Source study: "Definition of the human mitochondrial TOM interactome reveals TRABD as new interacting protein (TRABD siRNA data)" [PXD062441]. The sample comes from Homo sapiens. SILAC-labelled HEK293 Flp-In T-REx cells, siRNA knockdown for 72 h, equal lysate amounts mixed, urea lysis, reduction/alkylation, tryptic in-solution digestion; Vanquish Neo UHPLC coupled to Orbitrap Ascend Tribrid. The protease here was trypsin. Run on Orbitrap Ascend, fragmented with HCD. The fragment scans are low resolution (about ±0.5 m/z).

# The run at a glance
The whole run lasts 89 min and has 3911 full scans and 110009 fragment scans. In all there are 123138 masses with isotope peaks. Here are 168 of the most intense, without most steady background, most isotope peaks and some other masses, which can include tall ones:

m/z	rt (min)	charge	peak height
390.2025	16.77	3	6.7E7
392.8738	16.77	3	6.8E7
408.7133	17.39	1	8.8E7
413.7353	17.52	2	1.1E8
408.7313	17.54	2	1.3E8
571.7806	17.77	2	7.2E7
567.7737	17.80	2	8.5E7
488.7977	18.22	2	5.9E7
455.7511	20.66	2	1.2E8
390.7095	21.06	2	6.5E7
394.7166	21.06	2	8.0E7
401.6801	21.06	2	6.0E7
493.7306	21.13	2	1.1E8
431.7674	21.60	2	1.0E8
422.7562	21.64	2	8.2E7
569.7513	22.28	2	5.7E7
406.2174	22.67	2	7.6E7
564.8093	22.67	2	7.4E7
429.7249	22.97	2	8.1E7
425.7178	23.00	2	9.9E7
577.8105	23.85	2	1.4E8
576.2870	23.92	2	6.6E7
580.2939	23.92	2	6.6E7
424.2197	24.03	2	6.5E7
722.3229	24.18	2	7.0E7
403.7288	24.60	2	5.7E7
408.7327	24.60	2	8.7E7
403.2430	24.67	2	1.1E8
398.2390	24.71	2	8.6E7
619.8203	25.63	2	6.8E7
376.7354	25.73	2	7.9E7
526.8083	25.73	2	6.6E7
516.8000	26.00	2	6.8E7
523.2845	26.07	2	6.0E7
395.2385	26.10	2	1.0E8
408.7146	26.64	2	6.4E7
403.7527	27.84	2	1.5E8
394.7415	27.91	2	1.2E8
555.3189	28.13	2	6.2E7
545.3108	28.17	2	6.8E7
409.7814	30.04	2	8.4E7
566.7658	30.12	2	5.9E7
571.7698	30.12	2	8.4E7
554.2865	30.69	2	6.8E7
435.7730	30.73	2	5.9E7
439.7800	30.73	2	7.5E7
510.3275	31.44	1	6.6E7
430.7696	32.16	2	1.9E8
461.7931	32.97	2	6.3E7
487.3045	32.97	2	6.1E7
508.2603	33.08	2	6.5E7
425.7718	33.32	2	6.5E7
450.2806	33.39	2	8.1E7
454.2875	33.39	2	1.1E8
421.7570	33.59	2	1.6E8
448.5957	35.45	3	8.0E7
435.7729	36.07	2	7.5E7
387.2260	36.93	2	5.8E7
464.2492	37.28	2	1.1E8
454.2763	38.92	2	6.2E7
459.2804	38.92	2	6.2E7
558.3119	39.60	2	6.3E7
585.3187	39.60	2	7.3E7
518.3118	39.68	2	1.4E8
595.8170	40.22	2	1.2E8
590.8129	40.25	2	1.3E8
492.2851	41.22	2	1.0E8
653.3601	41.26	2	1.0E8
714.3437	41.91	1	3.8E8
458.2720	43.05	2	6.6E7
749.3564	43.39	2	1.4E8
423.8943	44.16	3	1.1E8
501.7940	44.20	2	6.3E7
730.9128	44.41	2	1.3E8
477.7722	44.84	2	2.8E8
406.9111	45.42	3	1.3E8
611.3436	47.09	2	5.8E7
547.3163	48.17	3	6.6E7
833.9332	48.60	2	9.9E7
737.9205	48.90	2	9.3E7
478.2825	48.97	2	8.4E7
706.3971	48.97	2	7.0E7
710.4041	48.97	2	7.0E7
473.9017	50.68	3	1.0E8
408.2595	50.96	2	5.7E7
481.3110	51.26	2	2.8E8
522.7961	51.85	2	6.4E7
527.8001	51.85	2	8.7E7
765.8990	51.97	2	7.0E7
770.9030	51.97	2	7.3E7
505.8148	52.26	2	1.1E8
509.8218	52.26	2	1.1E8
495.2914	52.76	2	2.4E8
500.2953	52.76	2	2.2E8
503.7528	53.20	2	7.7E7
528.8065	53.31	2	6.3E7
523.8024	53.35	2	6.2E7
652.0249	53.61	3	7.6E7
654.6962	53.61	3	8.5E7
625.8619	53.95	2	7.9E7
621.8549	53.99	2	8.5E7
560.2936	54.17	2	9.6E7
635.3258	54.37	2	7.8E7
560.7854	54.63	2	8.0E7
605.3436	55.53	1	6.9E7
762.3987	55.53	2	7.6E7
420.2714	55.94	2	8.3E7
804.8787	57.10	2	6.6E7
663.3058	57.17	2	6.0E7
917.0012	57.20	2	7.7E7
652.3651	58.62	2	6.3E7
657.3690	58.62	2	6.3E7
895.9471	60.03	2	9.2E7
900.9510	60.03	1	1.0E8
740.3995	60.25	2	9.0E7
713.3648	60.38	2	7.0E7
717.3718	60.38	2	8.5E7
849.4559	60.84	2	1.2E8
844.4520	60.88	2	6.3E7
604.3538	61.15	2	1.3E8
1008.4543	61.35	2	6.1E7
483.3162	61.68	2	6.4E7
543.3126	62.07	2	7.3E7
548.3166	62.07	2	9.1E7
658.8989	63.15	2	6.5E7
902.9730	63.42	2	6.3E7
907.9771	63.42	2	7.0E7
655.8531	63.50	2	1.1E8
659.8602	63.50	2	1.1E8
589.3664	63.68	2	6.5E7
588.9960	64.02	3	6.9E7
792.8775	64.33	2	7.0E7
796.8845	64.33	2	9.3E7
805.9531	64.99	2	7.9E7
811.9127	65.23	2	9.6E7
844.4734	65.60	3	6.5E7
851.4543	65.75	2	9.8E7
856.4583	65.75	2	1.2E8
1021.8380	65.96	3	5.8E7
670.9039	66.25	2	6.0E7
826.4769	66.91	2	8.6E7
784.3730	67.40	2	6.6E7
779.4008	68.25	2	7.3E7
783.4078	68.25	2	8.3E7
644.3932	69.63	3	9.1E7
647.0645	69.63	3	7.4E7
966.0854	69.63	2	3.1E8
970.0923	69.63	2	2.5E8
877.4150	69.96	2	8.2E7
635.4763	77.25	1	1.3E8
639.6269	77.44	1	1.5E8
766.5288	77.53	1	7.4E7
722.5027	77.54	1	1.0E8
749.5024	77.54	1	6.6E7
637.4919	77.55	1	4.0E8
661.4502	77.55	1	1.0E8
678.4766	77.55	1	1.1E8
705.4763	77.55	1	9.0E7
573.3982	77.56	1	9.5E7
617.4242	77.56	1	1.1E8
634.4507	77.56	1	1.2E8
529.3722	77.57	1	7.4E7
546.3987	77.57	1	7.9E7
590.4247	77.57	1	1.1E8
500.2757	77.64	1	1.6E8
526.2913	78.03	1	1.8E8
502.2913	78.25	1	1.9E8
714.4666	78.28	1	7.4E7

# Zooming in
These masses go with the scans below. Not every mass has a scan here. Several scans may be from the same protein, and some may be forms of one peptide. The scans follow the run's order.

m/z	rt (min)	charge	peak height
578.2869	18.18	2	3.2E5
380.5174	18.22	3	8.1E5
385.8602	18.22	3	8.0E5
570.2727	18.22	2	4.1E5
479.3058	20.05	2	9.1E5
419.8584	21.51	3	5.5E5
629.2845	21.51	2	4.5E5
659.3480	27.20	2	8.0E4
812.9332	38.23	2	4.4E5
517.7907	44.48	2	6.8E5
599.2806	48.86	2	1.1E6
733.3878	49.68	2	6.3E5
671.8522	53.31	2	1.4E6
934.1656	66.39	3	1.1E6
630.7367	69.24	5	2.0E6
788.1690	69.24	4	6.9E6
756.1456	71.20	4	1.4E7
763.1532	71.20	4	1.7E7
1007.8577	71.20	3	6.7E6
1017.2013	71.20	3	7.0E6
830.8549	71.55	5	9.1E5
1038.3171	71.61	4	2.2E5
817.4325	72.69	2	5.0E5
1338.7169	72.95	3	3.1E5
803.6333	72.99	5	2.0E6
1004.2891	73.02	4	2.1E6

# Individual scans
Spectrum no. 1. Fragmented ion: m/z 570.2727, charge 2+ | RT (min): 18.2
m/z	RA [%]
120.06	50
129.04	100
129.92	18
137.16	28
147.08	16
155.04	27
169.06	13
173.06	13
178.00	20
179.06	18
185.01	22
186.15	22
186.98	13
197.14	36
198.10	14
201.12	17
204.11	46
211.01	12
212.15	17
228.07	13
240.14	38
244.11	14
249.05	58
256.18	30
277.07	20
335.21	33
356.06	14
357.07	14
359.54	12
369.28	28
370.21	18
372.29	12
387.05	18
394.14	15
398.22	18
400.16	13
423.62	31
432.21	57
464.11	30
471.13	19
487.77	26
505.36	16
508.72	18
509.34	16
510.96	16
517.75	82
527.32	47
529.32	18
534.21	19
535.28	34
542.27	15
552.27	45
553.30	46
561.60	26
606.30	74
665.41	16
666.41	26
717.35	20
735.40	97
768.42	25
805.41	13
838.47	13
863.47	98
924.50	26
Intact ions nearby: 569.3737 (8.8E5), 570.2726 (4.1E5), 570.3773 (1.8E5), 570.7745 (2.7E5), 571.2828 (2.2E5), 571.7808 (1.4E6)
Rank 1: FEKEAAEMGK, probability 99%
Protein: Elongation factor 1-alpha 1 (EEF1A1, P68104) (or a close relative)
Fragment matches:
129.04,y1-H2O
147.08,y1
186.15,y2-H2O
204.11,y2
249.05,a2
277.07,b2
335.21,y3
432.21,y8^2
464.11,y4
534.21,b4
535.28,y5
606.30,y6
717.35,y7-H2O
735.40,y7
805.41,b7
863.47,y8

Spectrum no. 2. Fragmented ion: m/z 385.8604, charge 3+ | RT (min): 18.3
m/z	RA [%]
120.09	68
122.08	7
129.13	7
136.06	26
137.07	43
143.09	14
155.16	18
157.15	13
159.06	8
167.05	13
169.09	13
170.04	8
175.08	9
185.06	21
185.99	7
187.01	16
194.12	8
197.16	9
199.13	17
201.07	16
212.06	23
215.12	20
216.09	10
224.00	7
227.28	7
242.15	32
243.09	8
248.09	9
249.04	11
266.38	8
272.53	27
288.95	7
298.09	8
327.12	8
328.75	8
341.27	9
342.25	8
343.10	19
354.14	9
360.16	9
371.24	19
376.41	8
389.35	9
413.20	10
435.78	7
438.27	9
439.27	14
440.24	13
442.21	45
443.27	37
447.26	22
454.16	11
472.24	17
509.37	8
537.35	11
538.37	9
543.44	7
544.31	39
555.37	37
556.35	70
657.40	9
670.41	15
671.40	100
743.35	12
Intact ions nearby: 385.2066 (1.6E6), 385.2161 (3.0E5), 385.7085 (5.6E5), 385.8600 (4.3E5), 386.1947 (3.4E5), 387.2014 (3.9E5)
Rank 1: FEK[Label:13C(6)15N(2)]EAAEMGK[Label:13C(6)15N(2)], probability 99%
Protein: Elongation factor 1-alpha 1 (EEF1A1, P68104) (or a close relative)
Fragment matches:
120.09,F immonium
137.07,y1-H2O
155.16,y1
194.12,y2-H2O
212.06,y2
249.04,a2
298.09,b5-H2O^2
343.10,y3
413.20,b3
454.16,y4-H2O
472.24,y4
543.44,y5
743.35,y7

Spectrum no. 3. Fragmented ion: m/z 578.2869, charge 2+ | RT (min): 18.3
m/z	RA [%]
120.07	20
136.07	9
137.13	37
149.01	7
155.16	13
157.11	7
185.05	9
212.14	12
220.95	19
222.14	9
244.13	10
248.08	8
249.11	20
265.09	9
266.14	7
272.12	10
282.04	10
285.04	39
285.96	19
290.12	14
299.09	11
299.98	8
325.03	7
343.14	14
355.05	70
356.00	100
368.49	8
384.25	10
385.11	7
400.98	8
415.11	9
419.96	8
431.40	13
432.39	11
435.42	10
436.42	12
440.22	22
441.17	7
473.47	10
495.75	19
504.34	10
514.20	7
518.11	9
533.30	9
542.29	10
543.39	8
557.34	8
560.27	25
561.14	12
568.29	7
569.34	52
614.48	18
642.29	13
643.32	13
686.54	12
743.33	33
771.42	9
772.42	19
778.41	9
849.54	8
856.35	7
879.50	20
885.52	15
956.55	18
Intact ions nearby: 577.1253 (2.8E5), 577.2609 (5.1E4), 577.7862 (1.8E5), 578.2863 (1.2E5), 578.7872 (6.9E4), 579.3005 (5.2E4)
The same neutral mass as scan 2, in a different charge state and at about the same time. The peaks in common include scan 2's y1, y2, y3 and y7.
Rank 1: FEK[Label:13C(6)15N(2)]EAAEMGK[Label:13C(6)15N(2)], probability 99%
Protein: Elongation factor 1-alpha 1 (EEF1A1, P68104) (or a close relative)
Fragment matches:
137.13,y1-H2O
155.16,y1
212.14,y2
249.11,a2
272.12,y5^2
343.14,y3
440.22,y8^2
514.20,a4
542.29,b4
569.34,precursor-H2O^2
743.33,y7
879.50,y8

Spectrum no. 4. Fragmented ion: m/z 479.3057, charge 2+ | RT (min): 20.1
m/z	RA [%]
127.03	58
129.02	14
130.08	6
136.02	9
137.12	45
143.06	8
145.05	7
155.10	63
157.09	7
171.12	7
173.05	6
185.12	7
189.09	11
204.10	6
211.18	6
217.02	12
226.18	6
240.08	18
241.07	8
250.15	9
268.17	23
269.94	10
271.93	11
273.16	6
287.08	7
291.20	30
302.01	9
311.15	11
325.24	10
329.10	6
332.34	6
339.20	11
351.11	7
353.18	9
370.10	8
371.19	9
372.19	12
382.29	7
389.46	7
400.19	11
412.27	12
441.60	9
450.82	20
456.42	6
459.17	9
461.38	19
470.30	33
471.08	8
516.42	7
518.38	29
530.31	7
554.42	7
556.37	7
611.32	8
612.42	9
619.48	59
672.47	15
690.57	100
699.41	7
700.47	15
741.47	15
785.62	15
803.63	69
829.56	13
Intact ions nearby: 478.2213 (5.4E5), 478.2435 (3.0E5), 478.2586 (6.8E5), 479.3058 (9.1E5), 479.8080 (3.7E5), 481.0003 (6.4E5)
Rank 1: GPLATGGIK[Label:13C(6)15N(2)]K[Label:13C(6)15N(2)], probability 99%
Protein: Translation machinery-associated protein 7 (TMA7, Q9Y2S6) (or a close relative)
Fragment matches:
127.03,a2
137.12,b2-H2O or y1-H2O
155.10,b2 or y1
250.15,b3-H2O
268.17,b3
291.20,y2
311.15,a4
339.20,b4
412.27,a5
450.82,y9^2
461.38,y4
470.30,precursor-H2O^2
518.38,y5
554.42,b7
619.48,y6
672.47,y7-H2O
690.57,y7
803.63,y8

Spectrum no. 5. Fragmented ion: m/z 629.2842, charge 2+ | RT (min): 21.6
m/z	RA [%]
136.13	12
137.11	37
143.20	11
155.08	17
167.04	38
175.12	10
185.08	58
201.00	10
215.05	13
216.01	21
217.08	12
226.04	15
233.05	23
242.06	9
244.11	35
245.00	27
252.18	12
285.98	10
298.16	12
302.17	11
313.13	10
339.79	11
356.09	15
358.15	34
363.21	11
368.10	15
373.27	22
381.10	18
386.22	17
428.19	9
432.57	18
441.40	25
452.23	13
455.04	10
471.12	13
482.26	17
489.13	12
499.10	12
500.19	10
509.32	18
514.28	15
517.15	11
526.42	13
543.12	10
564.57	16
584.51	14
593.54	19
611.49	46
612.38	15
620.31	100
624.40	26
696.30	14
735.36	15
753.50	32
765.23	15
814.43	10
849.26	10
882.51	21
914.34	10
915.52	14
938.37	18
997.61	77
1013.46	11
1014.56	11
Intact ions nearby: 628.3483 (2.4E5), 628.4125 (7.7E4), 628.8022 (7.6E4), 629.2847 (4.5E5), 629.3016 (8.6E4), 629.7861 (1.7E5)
Rank 1: EMDEEDK[Label:13C(6)15N(2)]AFK[Label:13C(6)15N(2)], probability 99%
Protein: Translation machinery-associated protein 7 (TMA7, Q9Y2S6)
Fragment matches:
137.11,y1-H2O
155.08,y1
233.05,a2
302.17,y2
358.15,b3-H2O
373.27,y3
509.32,y4
620.31,precursor-H2O^2
624.40,y5
753.50,y6
882.51,y7
938.37,b8-H2O
997.61,y8

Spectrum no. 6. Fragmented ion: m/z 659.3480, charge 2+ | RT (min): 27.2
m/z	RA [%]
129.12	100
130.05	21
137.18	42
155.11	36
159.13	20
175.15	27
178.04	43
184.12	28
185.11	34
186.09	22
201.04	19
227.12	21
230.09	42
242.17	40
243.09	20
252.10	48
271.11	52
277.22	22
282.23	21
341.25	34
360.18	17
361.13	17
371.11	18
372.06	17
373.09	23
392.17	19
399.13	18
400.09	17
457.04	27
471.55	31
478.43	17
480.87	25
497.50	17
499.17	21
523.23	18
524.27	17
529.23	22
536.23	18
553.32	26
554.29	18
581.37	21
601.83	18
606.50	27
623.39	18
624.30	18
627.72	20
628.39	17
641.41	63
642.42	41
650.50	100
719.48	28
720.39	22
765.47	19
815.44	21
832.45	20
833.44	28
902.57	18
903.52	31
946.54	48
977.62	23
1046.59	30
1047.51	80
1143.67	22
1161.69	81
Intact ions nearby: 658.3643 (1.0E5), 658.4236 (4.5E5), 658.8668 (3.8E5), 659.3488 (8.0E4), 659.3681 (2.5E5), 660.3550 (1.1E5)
Rank 1: KITPGNYGNTPR, probability 60%
Protein: Terminal uridylyltransferase 7 (TUT7, Q5VYS8), if the peptide is right
Fragment matches:
175.15,y1
242.17,b2
373.09,y3
497.50,b5
650.50,precursor-H2O^2
1046.59,b10
1143.67,b11

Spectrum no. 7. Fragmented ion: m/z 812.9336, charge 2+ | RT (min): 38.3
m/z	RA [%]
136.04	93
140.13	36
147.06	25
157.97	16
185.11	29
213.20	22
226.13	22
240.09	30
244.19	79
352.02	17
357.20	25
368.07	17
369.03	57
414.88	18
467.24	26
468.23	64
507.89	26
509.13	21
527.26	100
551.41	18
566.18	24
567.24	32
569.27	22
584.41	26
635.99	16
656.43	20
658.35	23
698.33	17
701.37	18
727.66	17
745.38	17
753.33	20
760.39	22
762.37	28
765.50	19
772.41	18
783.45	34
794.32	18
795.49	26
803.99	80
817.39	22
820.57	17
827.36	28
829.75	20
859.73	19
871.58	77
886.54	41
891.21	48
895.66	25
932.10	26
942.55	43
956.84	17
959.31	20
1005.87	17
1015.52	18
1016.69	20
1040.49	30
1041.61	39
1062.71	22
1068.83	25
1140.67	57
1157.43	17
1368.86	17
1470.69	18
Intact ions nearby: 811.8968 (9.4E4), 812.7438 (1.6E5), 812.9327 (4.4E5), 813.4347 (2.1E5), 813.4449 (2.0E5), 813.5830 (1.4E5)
Rank 1: QQEVVVAGSSLPTSSK[Label:13C(6)15N(2)], probability 99%
Protein: Golgi resident protein GCP60 (ACBD3, Q9H3P7)
Fragment matches:
240.09,b2-NH3
467.24,b4-H2O
468.23,b4-NH3
527.26,y5
567.24,b5-NH3
584.41,b5
803.99,precursor-H2O^2
871.58,y9
942.55,y10
1041.61,y11
1140.67,y12
1368.86,y14
1470.69,b15

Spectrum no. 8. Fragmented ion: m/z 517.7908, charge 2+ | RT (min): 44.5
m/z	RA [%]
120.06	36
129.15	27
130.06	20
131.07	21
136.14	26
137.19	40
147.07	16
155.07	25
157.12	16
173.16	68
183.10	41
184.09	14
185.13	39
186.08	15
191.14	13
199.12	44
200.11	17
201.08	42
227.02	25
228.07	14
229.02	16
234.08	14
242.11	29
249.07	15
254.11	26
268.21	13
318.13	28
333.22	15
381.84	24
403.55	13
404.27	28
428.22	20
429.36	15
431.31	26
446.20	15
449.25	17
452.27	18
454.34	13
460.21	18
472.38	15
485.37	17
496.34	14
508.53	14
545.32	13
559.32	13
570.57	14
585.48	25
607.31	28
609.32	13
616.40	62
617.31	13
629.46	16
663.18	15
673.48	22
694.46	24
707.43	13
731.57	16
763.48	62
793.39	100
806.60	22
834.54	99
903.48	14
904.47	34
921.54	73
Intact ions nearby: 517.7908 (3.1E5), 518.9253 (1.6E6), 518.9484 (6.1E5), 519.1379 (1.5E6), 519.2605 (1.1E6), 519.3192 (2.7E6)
Rank 1: LSAFGQIYK[Label:13C(6)15N(2)], probability 99%
Protein: Spermatid perinuclear RNA-binding protein (STRBP, Q96SI9)
Fragment matches:
120.06,F immonium
136.14,Y immonium
137.19,y1-H2O
155.07,y1
173.16,a2
183.10,b2-H2O
201.08,b2
254.11,b3-H2O
318.13,y2
431.31,y3
559.32,y4
616.40,y5
617.31,y5 13C
763.48,y6
834.54,y7
903.48,y8-H2O
904.47,y8-NH3
921.54,y8

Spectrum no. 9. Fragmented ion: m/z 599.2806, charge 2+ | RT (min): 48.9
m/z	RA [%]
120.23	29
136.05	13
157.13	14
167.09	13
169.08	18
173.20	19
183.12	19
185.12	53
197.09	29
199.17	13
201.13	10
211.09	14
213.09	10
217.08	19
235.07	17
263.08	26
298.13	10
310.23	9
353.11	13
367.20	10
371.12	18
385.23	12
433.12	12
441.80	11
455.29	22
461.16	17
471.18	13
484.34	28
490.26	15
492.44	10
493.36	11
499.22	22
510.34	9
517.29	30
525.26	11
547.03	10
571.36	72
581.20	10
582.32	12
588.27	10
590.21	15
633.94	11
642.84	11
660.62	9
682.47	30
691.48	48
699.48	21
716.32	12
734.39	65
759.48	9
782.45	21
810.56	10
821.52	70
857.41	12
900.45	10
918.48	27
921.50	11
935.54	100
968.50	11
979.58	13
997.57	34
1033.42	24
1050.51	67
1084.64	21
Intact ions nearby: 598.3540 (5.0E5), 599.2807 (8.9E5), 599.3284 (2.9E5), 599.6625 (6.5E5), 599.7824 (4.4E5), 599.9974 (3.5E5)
Rank 1: FDNSYSLWR[Label:13C(6)15N(4)], probability 99%
Protein: Golgi resident protein GCP60 (ACBD3, Q9H3P7)
Fragment matches:
136.05,Y immonium
167.09,y1-H2O
185.12,y1
235.07,a2
263.08,b2
371.12,y2
484.34,y3
571.36,y4
590.21,precursor-H2O^2
734.39,y5
821.52,y6
918.48,y7-NH3
935.54,y7
1050.51,y8

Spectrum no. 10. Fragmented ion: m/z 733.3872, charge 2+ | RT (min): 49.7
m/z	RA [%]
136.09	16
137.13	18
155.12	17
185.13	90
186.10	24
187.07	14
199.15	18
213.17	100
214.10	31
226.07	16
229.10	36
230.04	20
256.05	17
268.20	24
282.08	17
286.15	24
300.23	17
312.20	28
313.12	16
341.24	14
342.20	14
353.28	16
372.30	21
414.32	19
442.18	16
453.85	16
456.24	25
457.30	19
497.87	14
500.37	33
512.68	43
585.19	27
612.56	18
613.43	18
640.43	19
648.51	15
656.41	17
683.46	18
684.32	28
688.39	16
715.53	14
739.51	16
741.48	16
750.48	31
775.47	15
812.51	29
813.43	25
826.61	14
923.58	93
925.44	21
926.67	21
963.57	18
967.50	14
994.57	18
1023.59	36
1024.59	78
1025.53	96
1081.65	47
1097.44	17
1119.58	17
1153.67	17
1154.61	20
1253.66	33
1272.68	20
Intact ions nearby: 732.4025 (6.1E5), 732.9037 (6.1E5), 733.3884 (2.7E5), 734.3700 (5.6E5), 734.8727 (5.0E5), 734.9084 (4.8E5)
Rank 1: TPSVSAPLALSC[Carbamidomethyl]PR[Label:13C(6)15N(4)], probability 99%
Protein: LIM domain-containing protein 1 (LIMD1, Q9UGP4)
Fragment matches:
185.13,y1
199.15,b2
268.20,b3-H2O
282.08,y2
286.15,b3
442.18,y3
497.87,y9^2
640.43,b7
826.61,y7
923.58,y8
994.57,y9
1024.59,b11
1081.65,y10

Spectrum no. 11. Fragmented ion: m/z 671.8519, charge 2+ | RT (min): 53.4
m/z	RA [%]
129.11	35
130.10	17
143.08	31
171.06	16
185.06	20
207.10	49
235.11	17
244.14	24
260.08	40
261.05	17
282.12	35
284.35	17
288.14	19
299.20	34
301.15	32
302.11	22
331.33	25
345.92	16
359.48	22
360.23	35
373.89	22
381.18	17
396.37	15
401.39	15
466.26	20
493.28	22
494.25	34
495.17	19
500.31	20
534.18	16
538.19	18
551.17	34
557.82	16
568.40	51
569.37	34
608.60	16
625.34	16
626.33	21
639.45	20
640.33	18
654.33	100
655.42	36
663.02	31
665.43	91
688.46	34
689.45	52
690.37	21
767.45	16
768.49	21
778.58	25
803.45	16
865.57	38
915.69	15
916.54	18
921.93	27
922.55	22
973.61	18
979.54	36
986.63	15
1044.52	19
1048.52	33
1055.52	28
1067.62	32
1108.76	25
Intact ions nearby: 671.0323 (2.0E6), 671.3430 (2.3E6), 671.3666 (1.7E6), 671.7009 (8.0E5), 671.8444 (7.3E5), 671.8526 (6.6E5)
Rank 1: SFENSLGINVPR[Label:13C(6)15N(4)], probability 99%
Protein: UTP--glucose-1-phosphate uridylyltransferase (UGP2, Q16851)
Fragment matches:
185.06,y1
207.10,a2
235.11,b2
282.12,y2
381.18,y3
608.60,y5
663.02,precursor-H2O^2
665.43,y6
778.58,y7
865.57,y8
979.54,y9
1044.52,b10-NH3
1108.76,y10

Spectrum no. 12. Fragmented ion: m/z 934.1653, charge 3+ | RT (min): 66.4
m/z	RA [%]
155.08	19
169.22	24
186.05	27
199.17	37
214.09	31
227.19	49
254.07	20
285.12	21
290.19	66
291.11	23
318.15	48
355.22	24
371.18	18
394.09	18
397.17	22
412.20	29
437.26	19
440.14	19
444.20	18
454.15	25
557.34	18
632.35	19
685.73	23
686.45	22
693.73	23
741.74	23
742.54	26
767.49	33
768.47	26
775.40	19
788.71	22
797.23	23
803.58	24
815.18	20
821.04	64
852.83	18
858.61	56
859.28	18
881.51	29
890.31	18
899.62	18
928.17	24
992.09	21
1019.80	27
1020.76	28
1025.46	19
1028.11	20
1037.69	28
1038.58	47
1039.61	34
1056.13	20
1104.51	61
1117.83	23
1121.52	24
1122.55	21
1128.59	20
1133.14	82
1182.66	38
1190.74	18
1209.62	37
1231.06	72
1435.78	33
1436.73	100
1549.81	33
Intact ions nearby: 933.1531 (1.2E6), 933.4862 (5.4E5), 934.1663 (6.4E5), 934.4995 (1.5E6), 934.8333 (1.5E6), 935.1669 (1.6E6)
Rank 1: LILPVGPAGGNQMLEQYDK[Label:13C(6)15N(2)]LQDGSIK[Label:13C(6)15N(2)], probability 99%
Protein: Protein-L-isoaspartate(D-aspartate) O-methyltransferase (PCMT1, P22061)
Fragment matches:
155.08,y1
199.17,a2
227.19,b2
355.22,y3
412.20,y4
437.26,b4
928.17,precursor-H2O^3
992.09,y17^2
1019.80,y9
1020.76,y18^2
1056.13,y19^2
1104.51,y20^2
1117.83,b12
1128.59,b21-H2O^2
1133.14,y21^2
1182.66,y10
1231.06,y23^2

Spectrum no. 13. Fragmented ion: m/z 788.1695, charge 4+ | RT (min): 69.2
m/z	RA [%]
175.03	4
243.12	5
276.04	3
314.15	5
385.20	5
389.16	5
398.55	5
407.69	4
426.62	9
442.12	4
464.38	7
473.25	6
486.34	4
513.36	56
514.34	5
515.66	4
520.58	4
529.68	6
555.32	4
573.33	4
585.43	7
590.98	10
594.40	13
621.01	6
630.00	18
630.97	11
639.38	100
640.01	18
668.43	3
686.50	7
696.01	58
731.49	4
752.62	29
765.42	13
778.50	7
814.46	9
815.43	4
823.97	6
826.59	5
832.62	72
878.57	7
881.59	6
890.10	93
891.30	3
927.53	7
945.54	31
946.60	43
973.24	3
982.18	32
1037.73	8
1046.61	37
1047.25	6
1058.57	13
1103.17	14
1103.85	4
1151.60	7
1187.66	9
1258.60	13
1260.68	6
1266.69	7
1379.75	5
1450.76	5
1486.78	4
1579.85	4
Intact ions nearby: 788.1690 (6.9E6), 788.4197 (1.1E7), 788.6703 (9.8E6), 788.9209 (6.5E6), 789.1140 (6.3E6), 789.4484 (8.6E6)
Rank 1: KDGNASGTTLLEALDC[Carbamidomethyl]ILPPTRPTDKPLR, probability 99%
Protein: Elongation factor 1-alpha 1 (EEF1A1, P68104) (or a close relative)
Fragment matches:
175.03,y1
385.20,y3
473.25,b10^2
486.34,b5
513.36,y4
514.34,y4 13C
573.33,b6
590.98,y10^2
594.40,b12^2
630.00,b13^2
639.38,y11^2
686.50,b14^2
696.01,y12^2
731.49,b8
752.62,y13^2
814.46,b9-H2O
826.59,y7
832.62,y14^2
890.10,y15^2
927.53,b10-H2O
945.54,b10
946.60,y16^2
973.24,y17-H2O^2
982.18,y17^2
1037.73,y18-H2O^2
1046.61,y18^2
1058.57,b11
1103.17,y19^2
1187.66,b12
1258.60,b13
1486.78,b15

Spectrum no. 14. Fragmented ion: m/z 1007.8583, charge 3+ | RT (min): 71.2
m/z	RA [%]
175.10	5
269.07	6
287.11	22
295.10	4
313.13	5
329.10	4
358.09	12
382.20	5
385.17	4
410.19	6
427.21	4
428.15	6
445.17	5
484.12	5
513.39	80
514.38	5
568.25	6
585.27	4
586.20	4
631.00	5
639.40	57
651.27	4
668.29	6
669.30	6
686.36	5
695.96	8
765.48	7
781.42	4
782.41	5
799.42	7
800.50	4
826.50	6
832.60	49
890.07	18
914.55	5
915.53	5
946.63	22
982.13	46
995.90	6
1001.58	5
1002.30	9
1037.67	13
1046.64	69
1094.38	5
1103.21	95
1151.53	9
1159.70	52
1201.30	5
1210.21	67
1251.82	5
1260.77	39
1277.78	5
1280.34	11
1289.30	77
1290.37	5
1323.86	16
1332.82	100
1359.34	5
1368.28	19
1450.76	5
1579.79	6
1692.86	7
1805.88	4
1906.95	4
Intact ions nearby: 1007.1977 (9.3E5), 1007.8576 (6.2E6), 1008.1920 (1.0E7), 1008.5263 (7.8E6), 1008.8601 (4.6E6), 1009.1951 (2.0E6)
Against scan 13, this peptide measures about 128.10 Da lighter. The peaks in common include scan 13's y11^2, y12^2, y14^2, y15^2, y16^2, y17^2, y18^2 and y19^2. Shifted by that mass: that scan's b5 to 358.09 (b4 here), b6 to 445.17 (b5 here).
Rank 1: DGNASGTTLLEALDC[Carbamidomethyl]ILPPTRPTDKPLR, probability 99%
Protein: Elongation factor 1-alpha 1 (EEF1A1, P68104) (or a close relative)
Fragment matches:
175.10,y1
269.07,b3-H2O
287.11,b3
358.09,b4
385.17,y3
427.21,b5-H2O
428.15,b5-NH3
445.17,b5
484.12,b6-H2O
513.39,y4
514.38,y4 13C
585.27,b7-H2O
586.20,b7-NH3
639.40,y11^2
686.36,b8-H2O
695.96,y12^2
799.42,b9-H2O
800.50,b9-H2O 13C
826.50,y7
832.60,y14^2
890.07,y15^2
946.63,y16^2
982.13,y17^2
1002.30,precursor-H2O^3
1037.67,y18-H2O^2
1046.64,y18^2
1103.21,y19^2
1151.53,y20-NH3^2
1159.70,y20^2
1201.30,y21-H2O^2
1210.21,y21^2
1251.82,y22-H2O^2
1260.77,y22^2
1277.78,y11
1280.34,y23-H2O^2
1289.30,y23^2
1323.86,y24-H2O^2
1332.82,y24^2
1368.28,y25^2

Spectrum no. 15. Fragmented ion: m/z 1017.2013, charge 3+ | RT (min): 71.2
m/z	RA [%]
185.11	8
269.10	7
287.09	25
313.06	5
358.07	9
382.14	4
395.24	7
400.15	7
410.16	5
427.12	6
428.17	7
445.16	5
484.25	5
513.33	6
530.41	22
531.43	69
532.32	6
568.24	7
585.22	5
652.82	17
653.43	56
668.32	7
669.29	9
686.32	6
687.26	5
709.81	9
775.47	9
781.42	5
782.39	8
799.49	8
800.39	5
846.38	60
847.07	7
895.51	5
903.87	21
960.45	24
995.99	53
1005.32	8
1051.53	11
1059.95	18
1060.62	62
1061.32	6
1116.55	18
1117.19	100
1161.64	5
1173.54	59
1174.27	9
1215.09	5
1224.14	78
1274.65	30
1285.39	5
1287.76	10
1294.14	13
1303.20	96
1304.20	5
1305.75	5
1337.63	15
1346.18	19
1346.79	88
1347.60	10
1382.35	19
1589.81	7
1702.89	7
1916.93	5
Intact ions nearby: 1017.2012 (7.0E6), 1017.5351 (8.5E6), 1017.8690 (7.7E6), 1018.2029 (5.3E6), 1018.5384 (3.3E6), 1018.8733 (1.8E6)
Relative to scan 14, this peptide measures about 28.03 Da heavier. The peaks in common include that scan's b3, b4 and b5. Shifted by that mass, divided by the ion's charge: that scan's y11 to 1305.75, y11^2 to 653.43, y12^2 to 709.81, y14^2 to 846.38, y15^2 to 903.87.
Rank 1: DGNASGTTLLEALDC[Carbamidomethyl]ILPPTR[Label:13C(6)15N(4)]PTDK[Label:13C(6)15N(2)]PLR[Label:13C(6)15N(4)], probability 99%
Protein: Elongation factor 1-alpha 1 (EEF1A1, P68104) (or a close relative)
Fragment matches:
185.11,y1
269.10,b3-H2O
287.09,b3
358.07,b4
395.24,y3
427.12,b5-H2O
428.17,b5-NH3
445.16,b5
484.25,b6-H2O
513.33,y4-H2O
530.41,b11^2
531.43,y4
532.32,y4 13C
585.22,b7-H2O
653.43,y11^2
686.32,b8-H2O
709.81,y12^2
799.49,b9-H2O
846.38,y14^2
903.87,y15^2
960.45,y16^2
995.99,y17^2
1051.53,y18-H2O^2
1060.62,y18^2
1117.19,y19^2
1173.54,y20^2
1224.14,y21^2
1274.65,y22^2
1287.76,y11-H2O
1294.14,y23-H2O^2
1303.20,y23^2
1305.75,y11
1337.63,y24-H2O^2
1346.79,y24^2
1382.35,y25^2

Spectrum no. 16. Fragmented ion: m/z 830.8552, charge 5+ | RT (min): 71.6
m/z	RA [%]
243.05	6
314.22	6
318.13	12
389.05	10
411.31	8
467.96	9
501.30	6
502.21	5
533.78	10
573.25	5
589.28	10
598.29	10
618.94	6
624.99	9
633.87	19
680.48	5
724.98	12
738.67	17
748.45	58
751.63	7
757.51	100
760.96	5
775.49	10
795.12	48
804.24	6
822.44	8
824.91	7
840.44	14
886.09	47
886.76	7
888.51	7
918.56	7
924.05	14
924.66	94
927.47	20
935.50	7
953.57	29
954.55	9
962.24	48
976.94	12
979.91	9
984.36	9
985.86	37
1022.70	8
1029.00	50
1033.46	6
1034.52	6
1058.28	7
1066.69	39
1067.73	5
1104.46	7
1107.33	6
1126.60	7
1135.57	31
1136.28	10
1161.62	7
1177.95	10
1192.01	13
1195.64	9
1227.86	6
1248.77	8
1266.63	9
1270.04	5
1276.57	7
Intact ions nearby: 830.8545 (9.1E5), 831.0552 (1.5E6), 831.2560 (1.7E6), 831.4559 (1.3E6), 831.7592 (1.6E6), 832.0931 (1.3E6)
Rank 1: K[Label:13C(6)15N(2)]DGNASGTTLLEALDC[Carbamidomethyl]ILPPTR[Label:13C(6)15N(4)]PTDK[Label:13C(6)15N(2)]PLR[Label:13C(6)15N(4)]LPLQDVYK[Label:13C(6)15N(2)], probability 90%
Protein: Elongation factor 1-alpha 1 (EEF1A1, P68104) (or a close relative)
Fragment matches:
318.13,y2
533.78,b11^2
598.29,b12^2
633.87,b13^2
680.48,y11^2
757.51,y19^3
795.12,y20^3
822.44,b9-H2O
840.44,b9
886.09,b25^3
924.66,y23^3
935.50,b10-H2O
953.57,b10
954.55,b10 13C
962.24,y24^3
985.86,y25^3
1029.00,y26^3 or b20-H2O^2
1066.69,b11
1067.73,b11 13C
1104.46,y28^3
1135.57,y19^2
1192.01,y20^2
1195.64,b12
1248.77,y21^2 or b13-H2O
1266.63,b13

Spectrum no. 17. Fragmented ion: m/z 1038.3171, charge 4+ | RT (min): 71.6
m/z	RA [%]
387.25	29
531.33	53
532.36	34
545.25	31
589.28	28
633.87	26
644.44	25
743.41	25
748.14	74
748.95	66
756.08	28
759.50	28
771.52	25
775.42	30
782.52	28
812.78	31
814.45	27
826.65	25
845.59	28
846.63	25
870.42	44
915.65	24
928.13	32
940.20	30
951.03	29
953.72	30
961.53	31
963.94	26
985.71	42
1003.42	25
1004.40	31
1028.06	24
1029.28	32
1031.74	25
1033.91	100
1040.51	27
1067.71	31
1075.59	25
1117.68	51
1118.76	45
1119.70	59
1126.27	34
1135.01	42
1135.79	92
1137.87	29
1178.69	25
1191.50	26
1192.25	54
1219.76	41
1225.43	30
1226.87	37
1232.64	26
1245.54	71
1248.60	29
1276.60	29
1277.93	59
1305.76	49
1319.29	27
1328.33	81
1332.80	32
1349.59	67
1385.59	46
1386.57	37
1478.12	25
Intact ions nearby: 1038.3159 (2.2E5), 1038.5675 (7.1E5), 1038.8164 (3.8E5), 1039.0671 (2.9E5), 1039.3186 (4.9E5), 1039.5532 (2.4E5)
Same neutral mass as scan 16, in a different charge state and at about the same time. Recurring here: that scan's b13^2, y19^2 and y20^2.
Rank 1: K[Label:13C(6)15N(2)]DGNASGTTLLEALDC[Carbamidomethyl]ILPPTR[Label:13C(6)15N(4)]PTDK[Label:13C(6)15N(2)]PLR[Label:13C(6)15N(4)]LPLQDVYK[Label:13C(6)15N(2)], probability 99%
Protein: Elongation factor 1-alpha 1 (EEF1A1, P68104) (or a close relative)
Fragment matches:
387.25,y6^2
633.87,b13^2
748.14,b15^2
870.42,y7
1029.28,y26^3 or b20-H2O^2
1033.91,precursor-H2O^4
1135.79,y19^2
1178.69,b12-NH3
1192.25,y20^2
1245.54,b34^3
1248.60,b13-H2O or y21^2
1319.29,b25-H2O^2
1328.33,b25^2

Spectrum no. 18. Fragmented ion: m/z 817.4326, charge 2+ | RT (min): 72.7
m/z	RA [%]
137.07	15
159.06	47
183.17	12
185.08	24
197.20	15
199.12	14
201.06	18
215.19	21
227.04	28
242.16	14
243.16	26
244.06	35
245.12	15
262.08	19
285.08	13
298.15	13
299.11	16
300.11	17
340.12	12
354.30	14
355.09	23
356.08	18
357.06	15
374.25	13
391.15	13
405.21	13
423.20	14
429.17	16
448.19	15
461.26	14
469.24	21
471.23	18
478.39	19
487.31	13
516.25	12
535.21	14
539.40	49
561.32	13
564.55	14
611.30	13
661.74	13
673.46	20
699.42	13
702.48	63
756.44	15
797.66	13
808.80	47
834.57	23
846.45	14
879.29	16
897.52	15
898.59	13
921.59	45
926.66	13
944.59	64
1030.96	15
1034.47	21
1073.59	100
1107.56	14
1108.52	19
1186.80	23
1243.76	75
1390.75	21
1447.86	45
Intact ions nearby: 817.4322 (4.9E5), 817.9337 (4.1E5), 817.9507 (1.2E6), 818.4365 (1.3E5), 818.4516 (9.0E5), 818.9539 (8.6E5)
Rank 1: WGFGLEELYGLALR[Label:13C(6)15N(4)], probability 99%
Protein: Golgi resident protein GCP60 (ACBD3, Q9H3P7)
Fragment matches:
185.08,y1
244.06,b2
298.15,y2
391.15,b3
448.19,b4
539.40,y5
561.32,b5
702.48,y6
808.80,precursor-H2O^2
944.59,y8
1073.59,y9
1186.80,y10
1243.76,y11
1390.75,y12
1447.86,y13

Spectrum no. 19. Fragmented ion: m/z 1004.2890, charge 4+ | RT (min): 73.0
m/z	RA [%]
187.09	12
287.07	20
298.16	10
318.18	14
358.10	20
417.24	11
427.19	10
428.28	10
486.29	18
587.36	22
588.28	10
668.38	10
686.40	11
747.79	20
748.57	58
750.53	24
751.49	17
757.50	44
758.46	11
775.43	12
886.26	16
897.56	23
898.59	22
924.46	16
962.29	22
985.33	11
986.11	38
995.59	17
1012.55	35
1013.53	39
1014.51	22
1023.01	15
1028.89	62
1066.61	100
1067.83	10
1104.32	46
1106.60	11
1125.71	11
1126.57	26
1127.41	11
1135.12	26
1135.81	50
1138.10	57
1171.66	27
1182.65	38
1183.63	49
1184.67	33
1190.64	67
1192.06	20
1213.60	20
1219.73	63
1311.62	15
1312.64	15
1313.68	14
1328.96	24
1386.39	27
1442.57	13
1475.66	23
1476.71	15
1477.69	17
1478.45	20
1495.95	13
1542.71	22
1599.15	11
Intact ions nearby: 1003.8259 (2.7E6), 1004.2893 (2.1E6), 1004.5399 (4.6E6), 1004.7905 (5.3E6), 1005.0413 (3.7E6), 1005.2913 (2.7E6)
Compared with scan 16, the neutral mass is about 136.11 Da lighter. Recurring here: that scan's y2, y19^2, y19^3, y20^2, y24^3 and y25^3.
Rank 1: DGNASGTTLLEALDC[Carbamidomethyl]ILPPTR[Label:13C(6)15N(4)]PTDK[Label:13C(6)15N(2)]PLR[Label:13C(6)15N(4)]LPLQDVYK[Label:13C(6)15N(2)], probability 98%
Protein: Elongation factor 1-alpha 1 (EEF1A1, P68104) (or a close relative)
Fragment matches:
287.07,b3
318.18,y2
358.10,b4
417.24,y3
427.19,b5-H2O
686.40,b8-H2O
748.57,y12^2
757.50,y19^3
886.26,y22^3 or b25^3
962.29,y24^3
986.11,y25^3
1028.89,y26^3
1066.61,y27^3
1135.81,y19^2
1138.10,y29^3
1190.64,y31^3
1192.06,y20^2
1219.73,y32^3
1328.96,y22^2
1386.39,y23^2
1478.45,y25^2
1495.95,y12
1542.71,y26^2

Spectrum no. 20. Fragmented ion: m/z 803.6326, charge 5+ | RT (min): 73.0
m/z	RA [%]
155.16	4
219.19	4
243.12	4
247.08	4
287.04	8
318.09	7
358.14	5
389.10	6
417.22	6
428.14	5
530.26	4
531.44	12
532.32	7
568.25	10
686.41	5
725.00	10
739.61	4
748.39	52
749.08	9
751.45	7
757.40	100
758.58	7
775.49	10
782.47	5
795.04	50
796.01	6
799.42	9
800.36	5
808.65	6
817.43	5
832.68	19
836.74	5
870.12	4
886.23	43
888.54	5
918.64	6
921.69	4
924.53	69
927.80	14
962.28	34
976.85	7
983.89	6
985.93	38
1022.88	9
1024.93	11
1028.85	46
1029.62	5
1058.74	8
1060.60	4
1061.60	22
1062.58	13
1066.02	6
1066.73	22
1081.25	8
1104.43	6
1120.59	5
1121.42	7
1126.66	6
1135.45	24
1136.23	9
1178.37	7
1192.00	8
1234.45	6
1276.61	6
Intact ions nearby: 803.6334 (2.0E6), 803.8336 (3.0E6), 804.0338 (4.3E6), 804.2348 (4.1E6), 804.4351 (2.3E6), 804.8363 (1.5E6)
Same neutral mass as scan 19, at another charge and at about the same time. The peaks in common include scan 19's y12^2, y19^2, y19^3, y20^2, y24^3, y25^3, y26^3 and y27^3.
Rank 1: DGNASGTTLLEALDC[Carbamidomethyl]ILPPTR[Label:13C(6)15N(4)]PTDK[Label:13C(6)15N(2)]PLR[Label:13C(6)15N(4)]LPLQDVYK[Label:13C(6)15N(2)], probability 98%
Protein: Elongation factor 1-alpha 1 (EEF1A1, P68104) (or a close relative)
Fragment matches:
155.16,y1
287.04,b3
318.09,y2
358.14,b4
417.22,y3
428.14,b5-NH3
686.41,b8-H2O
748.39,y12^2
757.40,y19^3
795.04,y20^3
799.42,b9-H2O
817.43,b9
886.23,y22^3 or b25^3
921.69,b18^2
924.53,y23^3
962.28,y24^3
985.93,y25^3
1028.85,y26^3
1066.73,y27^3
1135.45,y19^2
1192.00,y20^2

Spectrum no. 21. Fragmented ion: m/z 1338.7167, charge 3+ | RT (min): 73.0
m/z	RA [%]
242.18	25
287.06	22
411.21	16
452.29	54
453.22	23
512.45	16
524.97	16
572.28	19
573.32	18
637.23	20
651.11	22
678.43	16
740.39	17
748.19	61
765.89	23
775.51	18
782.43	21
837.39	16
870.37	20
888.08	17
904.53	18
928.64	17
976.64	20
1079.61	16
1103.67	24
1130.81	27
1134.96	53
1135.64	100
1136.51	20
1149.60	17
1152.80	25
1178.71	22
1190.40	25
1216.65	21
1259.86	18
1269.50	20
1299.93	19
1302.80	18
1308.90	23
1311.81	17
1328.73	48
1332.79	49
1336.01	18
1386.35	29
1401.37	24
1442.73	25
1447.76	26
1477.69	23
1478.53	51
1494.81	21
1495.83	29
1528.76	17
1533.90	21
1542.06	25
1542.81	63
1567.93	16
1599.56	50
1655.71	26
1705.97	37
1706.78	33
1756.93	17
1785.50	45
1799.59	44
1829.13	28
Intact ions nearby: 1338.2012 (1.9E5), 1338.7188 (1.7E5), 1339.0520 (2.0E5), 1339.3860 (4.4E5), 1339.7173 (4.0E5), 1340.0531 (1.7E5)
Same neutral mass as scan 19, at another charge and at about the same time. Recurring here: that scan's b3, y12, y19^2, y23^2, y25^2 and y26^2.
Rank 1: DGNASGTTLLEALDC[Carbamidomethyl]ILPPTR[Label:13C(6)15N(4)]PTDK[Label:13C(6)15N(2)]PLR[Label:13C(6)15N(4)]LPLQDVYK[Label:13C(6)15N(2)], probability 99%
Protein: Elongation factor 1-alpha 1 (EEF1A1, P68104) (or a close relative)
Fragment matches:
287.06,b3
870.37,y7
1103.67,b21^2
1135.64,y19^2
1149.60,y9
1332.79,precursor-H2O^3
1386.35,y23^2
1442.73,y24^2
1478.53,y25^2
1495.83,y12
1533.90,y26-H2O^2
1542.81,y26^2
1599.56,y27^2
1756.93,y30^2
1785.50,y31^2
1799.59,b33^2
1829.13,y32^2

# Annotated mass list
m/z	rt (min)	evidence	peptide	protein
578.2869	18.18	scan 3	FEK[Label:13C(6)15N(2)]EAAEMGK[Label:13C(6)15N(2)]	EEF1A1 (or a close relative)
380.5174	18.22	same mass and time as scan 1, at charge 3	FEKEAAEMGK	EEF1A1 (or a close relative)
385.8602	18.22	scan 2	FEK[Label:13C(6)15N(2)]EAAEMGK[Label:13C(6)15N(2)]	EEF1A1 (or a close relative)
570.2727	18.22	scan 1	FEKEAAEMGK	EEF1A1 (or a close relative)
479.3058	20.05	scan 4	GPLATGGIK[Label:13C(6)15N(2)]K[Label:13C(6)15N(2)]	TMA7 (or a close relative)
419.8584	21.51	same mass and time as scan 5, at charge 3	EMDEEDK[Label:13C(6)15N(2)]AFK[Label:13C(6)15N(2)]	TMA7
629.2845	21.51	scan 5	EMDEEDK[Label:13C(6)15N(2)]AFK[Label:13C(6)15N(2)]	TMA7
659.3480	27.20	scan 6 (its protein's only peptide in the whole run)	KITPGNYGNTPR (uncertain)	TUT7, if the peptide is right (rests on one peptide)
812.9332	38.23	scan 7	QQEVVVAGSSLPTSSK[Label:13C(6)15N(2)]	ACBD3
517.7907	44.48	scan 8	LSAFGQIYK[Label:13C(6)15N(2)]	STRBP
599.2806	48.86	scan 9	FDNSYSLWR[Label:13C(6)15N(4)]	ACBD3
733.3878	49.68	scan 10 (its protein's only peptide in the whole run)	TPSVSAPLALSC[Carbamidomethyl]PR[Label:13C(6)15N(4)]	LIMD1 (rests on one peptide)
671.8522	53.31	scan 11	SFENSLGINVPR[Label:13C(6)15N(4)]	UGP2
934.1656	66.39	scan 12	LILPVGPAGGNQMLEQYDK[Label:13C(6)15N(2)]LQDGSIK[Label:13C(6)15N(2)]	PCMT1
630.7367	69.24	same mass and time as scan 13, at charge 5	KDGNASGTTLLEALDC[Carbamidomethyl]ILPPTRPTDKPLR	EEF1A1 (or a close relative)
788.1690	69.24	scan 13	KDGNASGTTLLEALDC[Carbamidomethyl]ILPPTRPTDKPLR	EEF1A1 (or a close relative)
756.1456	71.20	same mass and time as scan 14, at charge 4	DGNASGTTLLEALDC[Carbamidomethyl]ILPPTRPTDKPLR	EEF1A1 (or a close relative)
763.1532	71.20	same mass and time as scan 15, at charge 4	DGNASGTTLLEALDC[Carbamidomethyl]ILPPTR[Label:13C(6)15N(4)]PTDK[Label:13C(6)15N(2)]PLR[Label:13C(6)15N(4)]	EEF1A1 (or a close relative)
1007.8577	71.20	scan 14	DGNASGTTLLEALDC[Carbamidomethyl]ILPPTRPTDKPLR	EEF1A1 (or a close relative)
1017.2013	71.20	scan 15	DGNASGTTLLEALDC[Carbamidomethyl]ILPPTR[Label:13C(6)15N(4)]PTDK[Label:13C(6)15N(2)]PLR[Label:13C(6)15N(4)]	EEF1A1 (or a close relative)
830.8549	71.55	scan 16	K[Label:13C(6)15N(2)]DGNASGTTLLEALDC[Carbamidomethyl]ILPPTR[Label:13C(6)15N(4)]PTDK[Label:13C(6)15N(2)]PLR[Label:13C(6)15N(4)]LPLQDVYK[Label:13C(6)15N(2)]	EEF1A1 (or a close relative)
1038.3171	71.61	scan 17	K[Label:13C(6)15N(2)]DGNASGTTLLEALDC[Carbamidomethyl]ILPPTR[Label:13C(6)15N(4)]PTDK[Label:13C(6)15N(2)]PLR[Label:13C(6)15N(4)]LPLQDVYK[Label:13C(6)15N(2)]	EEF1A1 (or a close relative)
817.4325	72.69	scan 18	WGFGLEELYGLALR[Label:13C(6)15N(4)]	ACBD3
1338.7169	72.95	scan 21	DGNASGTTLLEALDC[Carbamidomethyl]ILPPTR[Label:13C(6)15N(4)]PTDK[Label:13C(6)15N(2)]PLR[Label:13C(6)15N(4)]LPLQDVYK[Label:13C(6)15N(2)]	EEF1A1 (or a close relative)
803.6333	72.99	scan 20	DGNASGTTLLEALDC[Carbamidomethyl]ILPPTR[Label:13C(6)15N(4)]PTDK[Label:13C(6)15N(2)]PLR[Label:13C(6)15N(4)]LPLQDVYK[Label:13C(6)15N(2)]	EEF1A1 (or a close relative)
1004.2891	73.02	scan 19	DGNASGTTLLEALDC[Carbamidomethyl]ILPPTR[Label:13C(6)15N(4)]PTDK[Label:13C(6)15N(2)]PLR[Label:13C(6)15N(4)]LPLQDVYK[Label:13C(6)15N(2)]	EEF1A1 (or a close relative)

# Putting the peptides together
- Scans 1, 2, 3, 13, 14, 15, 16, 17, 19, 20 and 21: 5 peptides of Elongation factor 1-alpha 1 (EEF1A1, P68104). These scans cover residues 42-51 and 219-255 of its 462 residues. Each could also come from a close relative.
- Scans 4 and 5: 2 peptides of Translation machinery-associated protein 7 (TMA7, Q9Y2S6). These scans cover residues 21-30 and 51-60 of its 64 residues. 1 of the peptides could also come from a close relative.
- Scans 7, 9 and 18: 3 peptides of Golgi resident protein GCP60 (ACBD3, Q9H3P7). These scans cover residues 79-92, 307-322 and 508-516 of its 528 residues.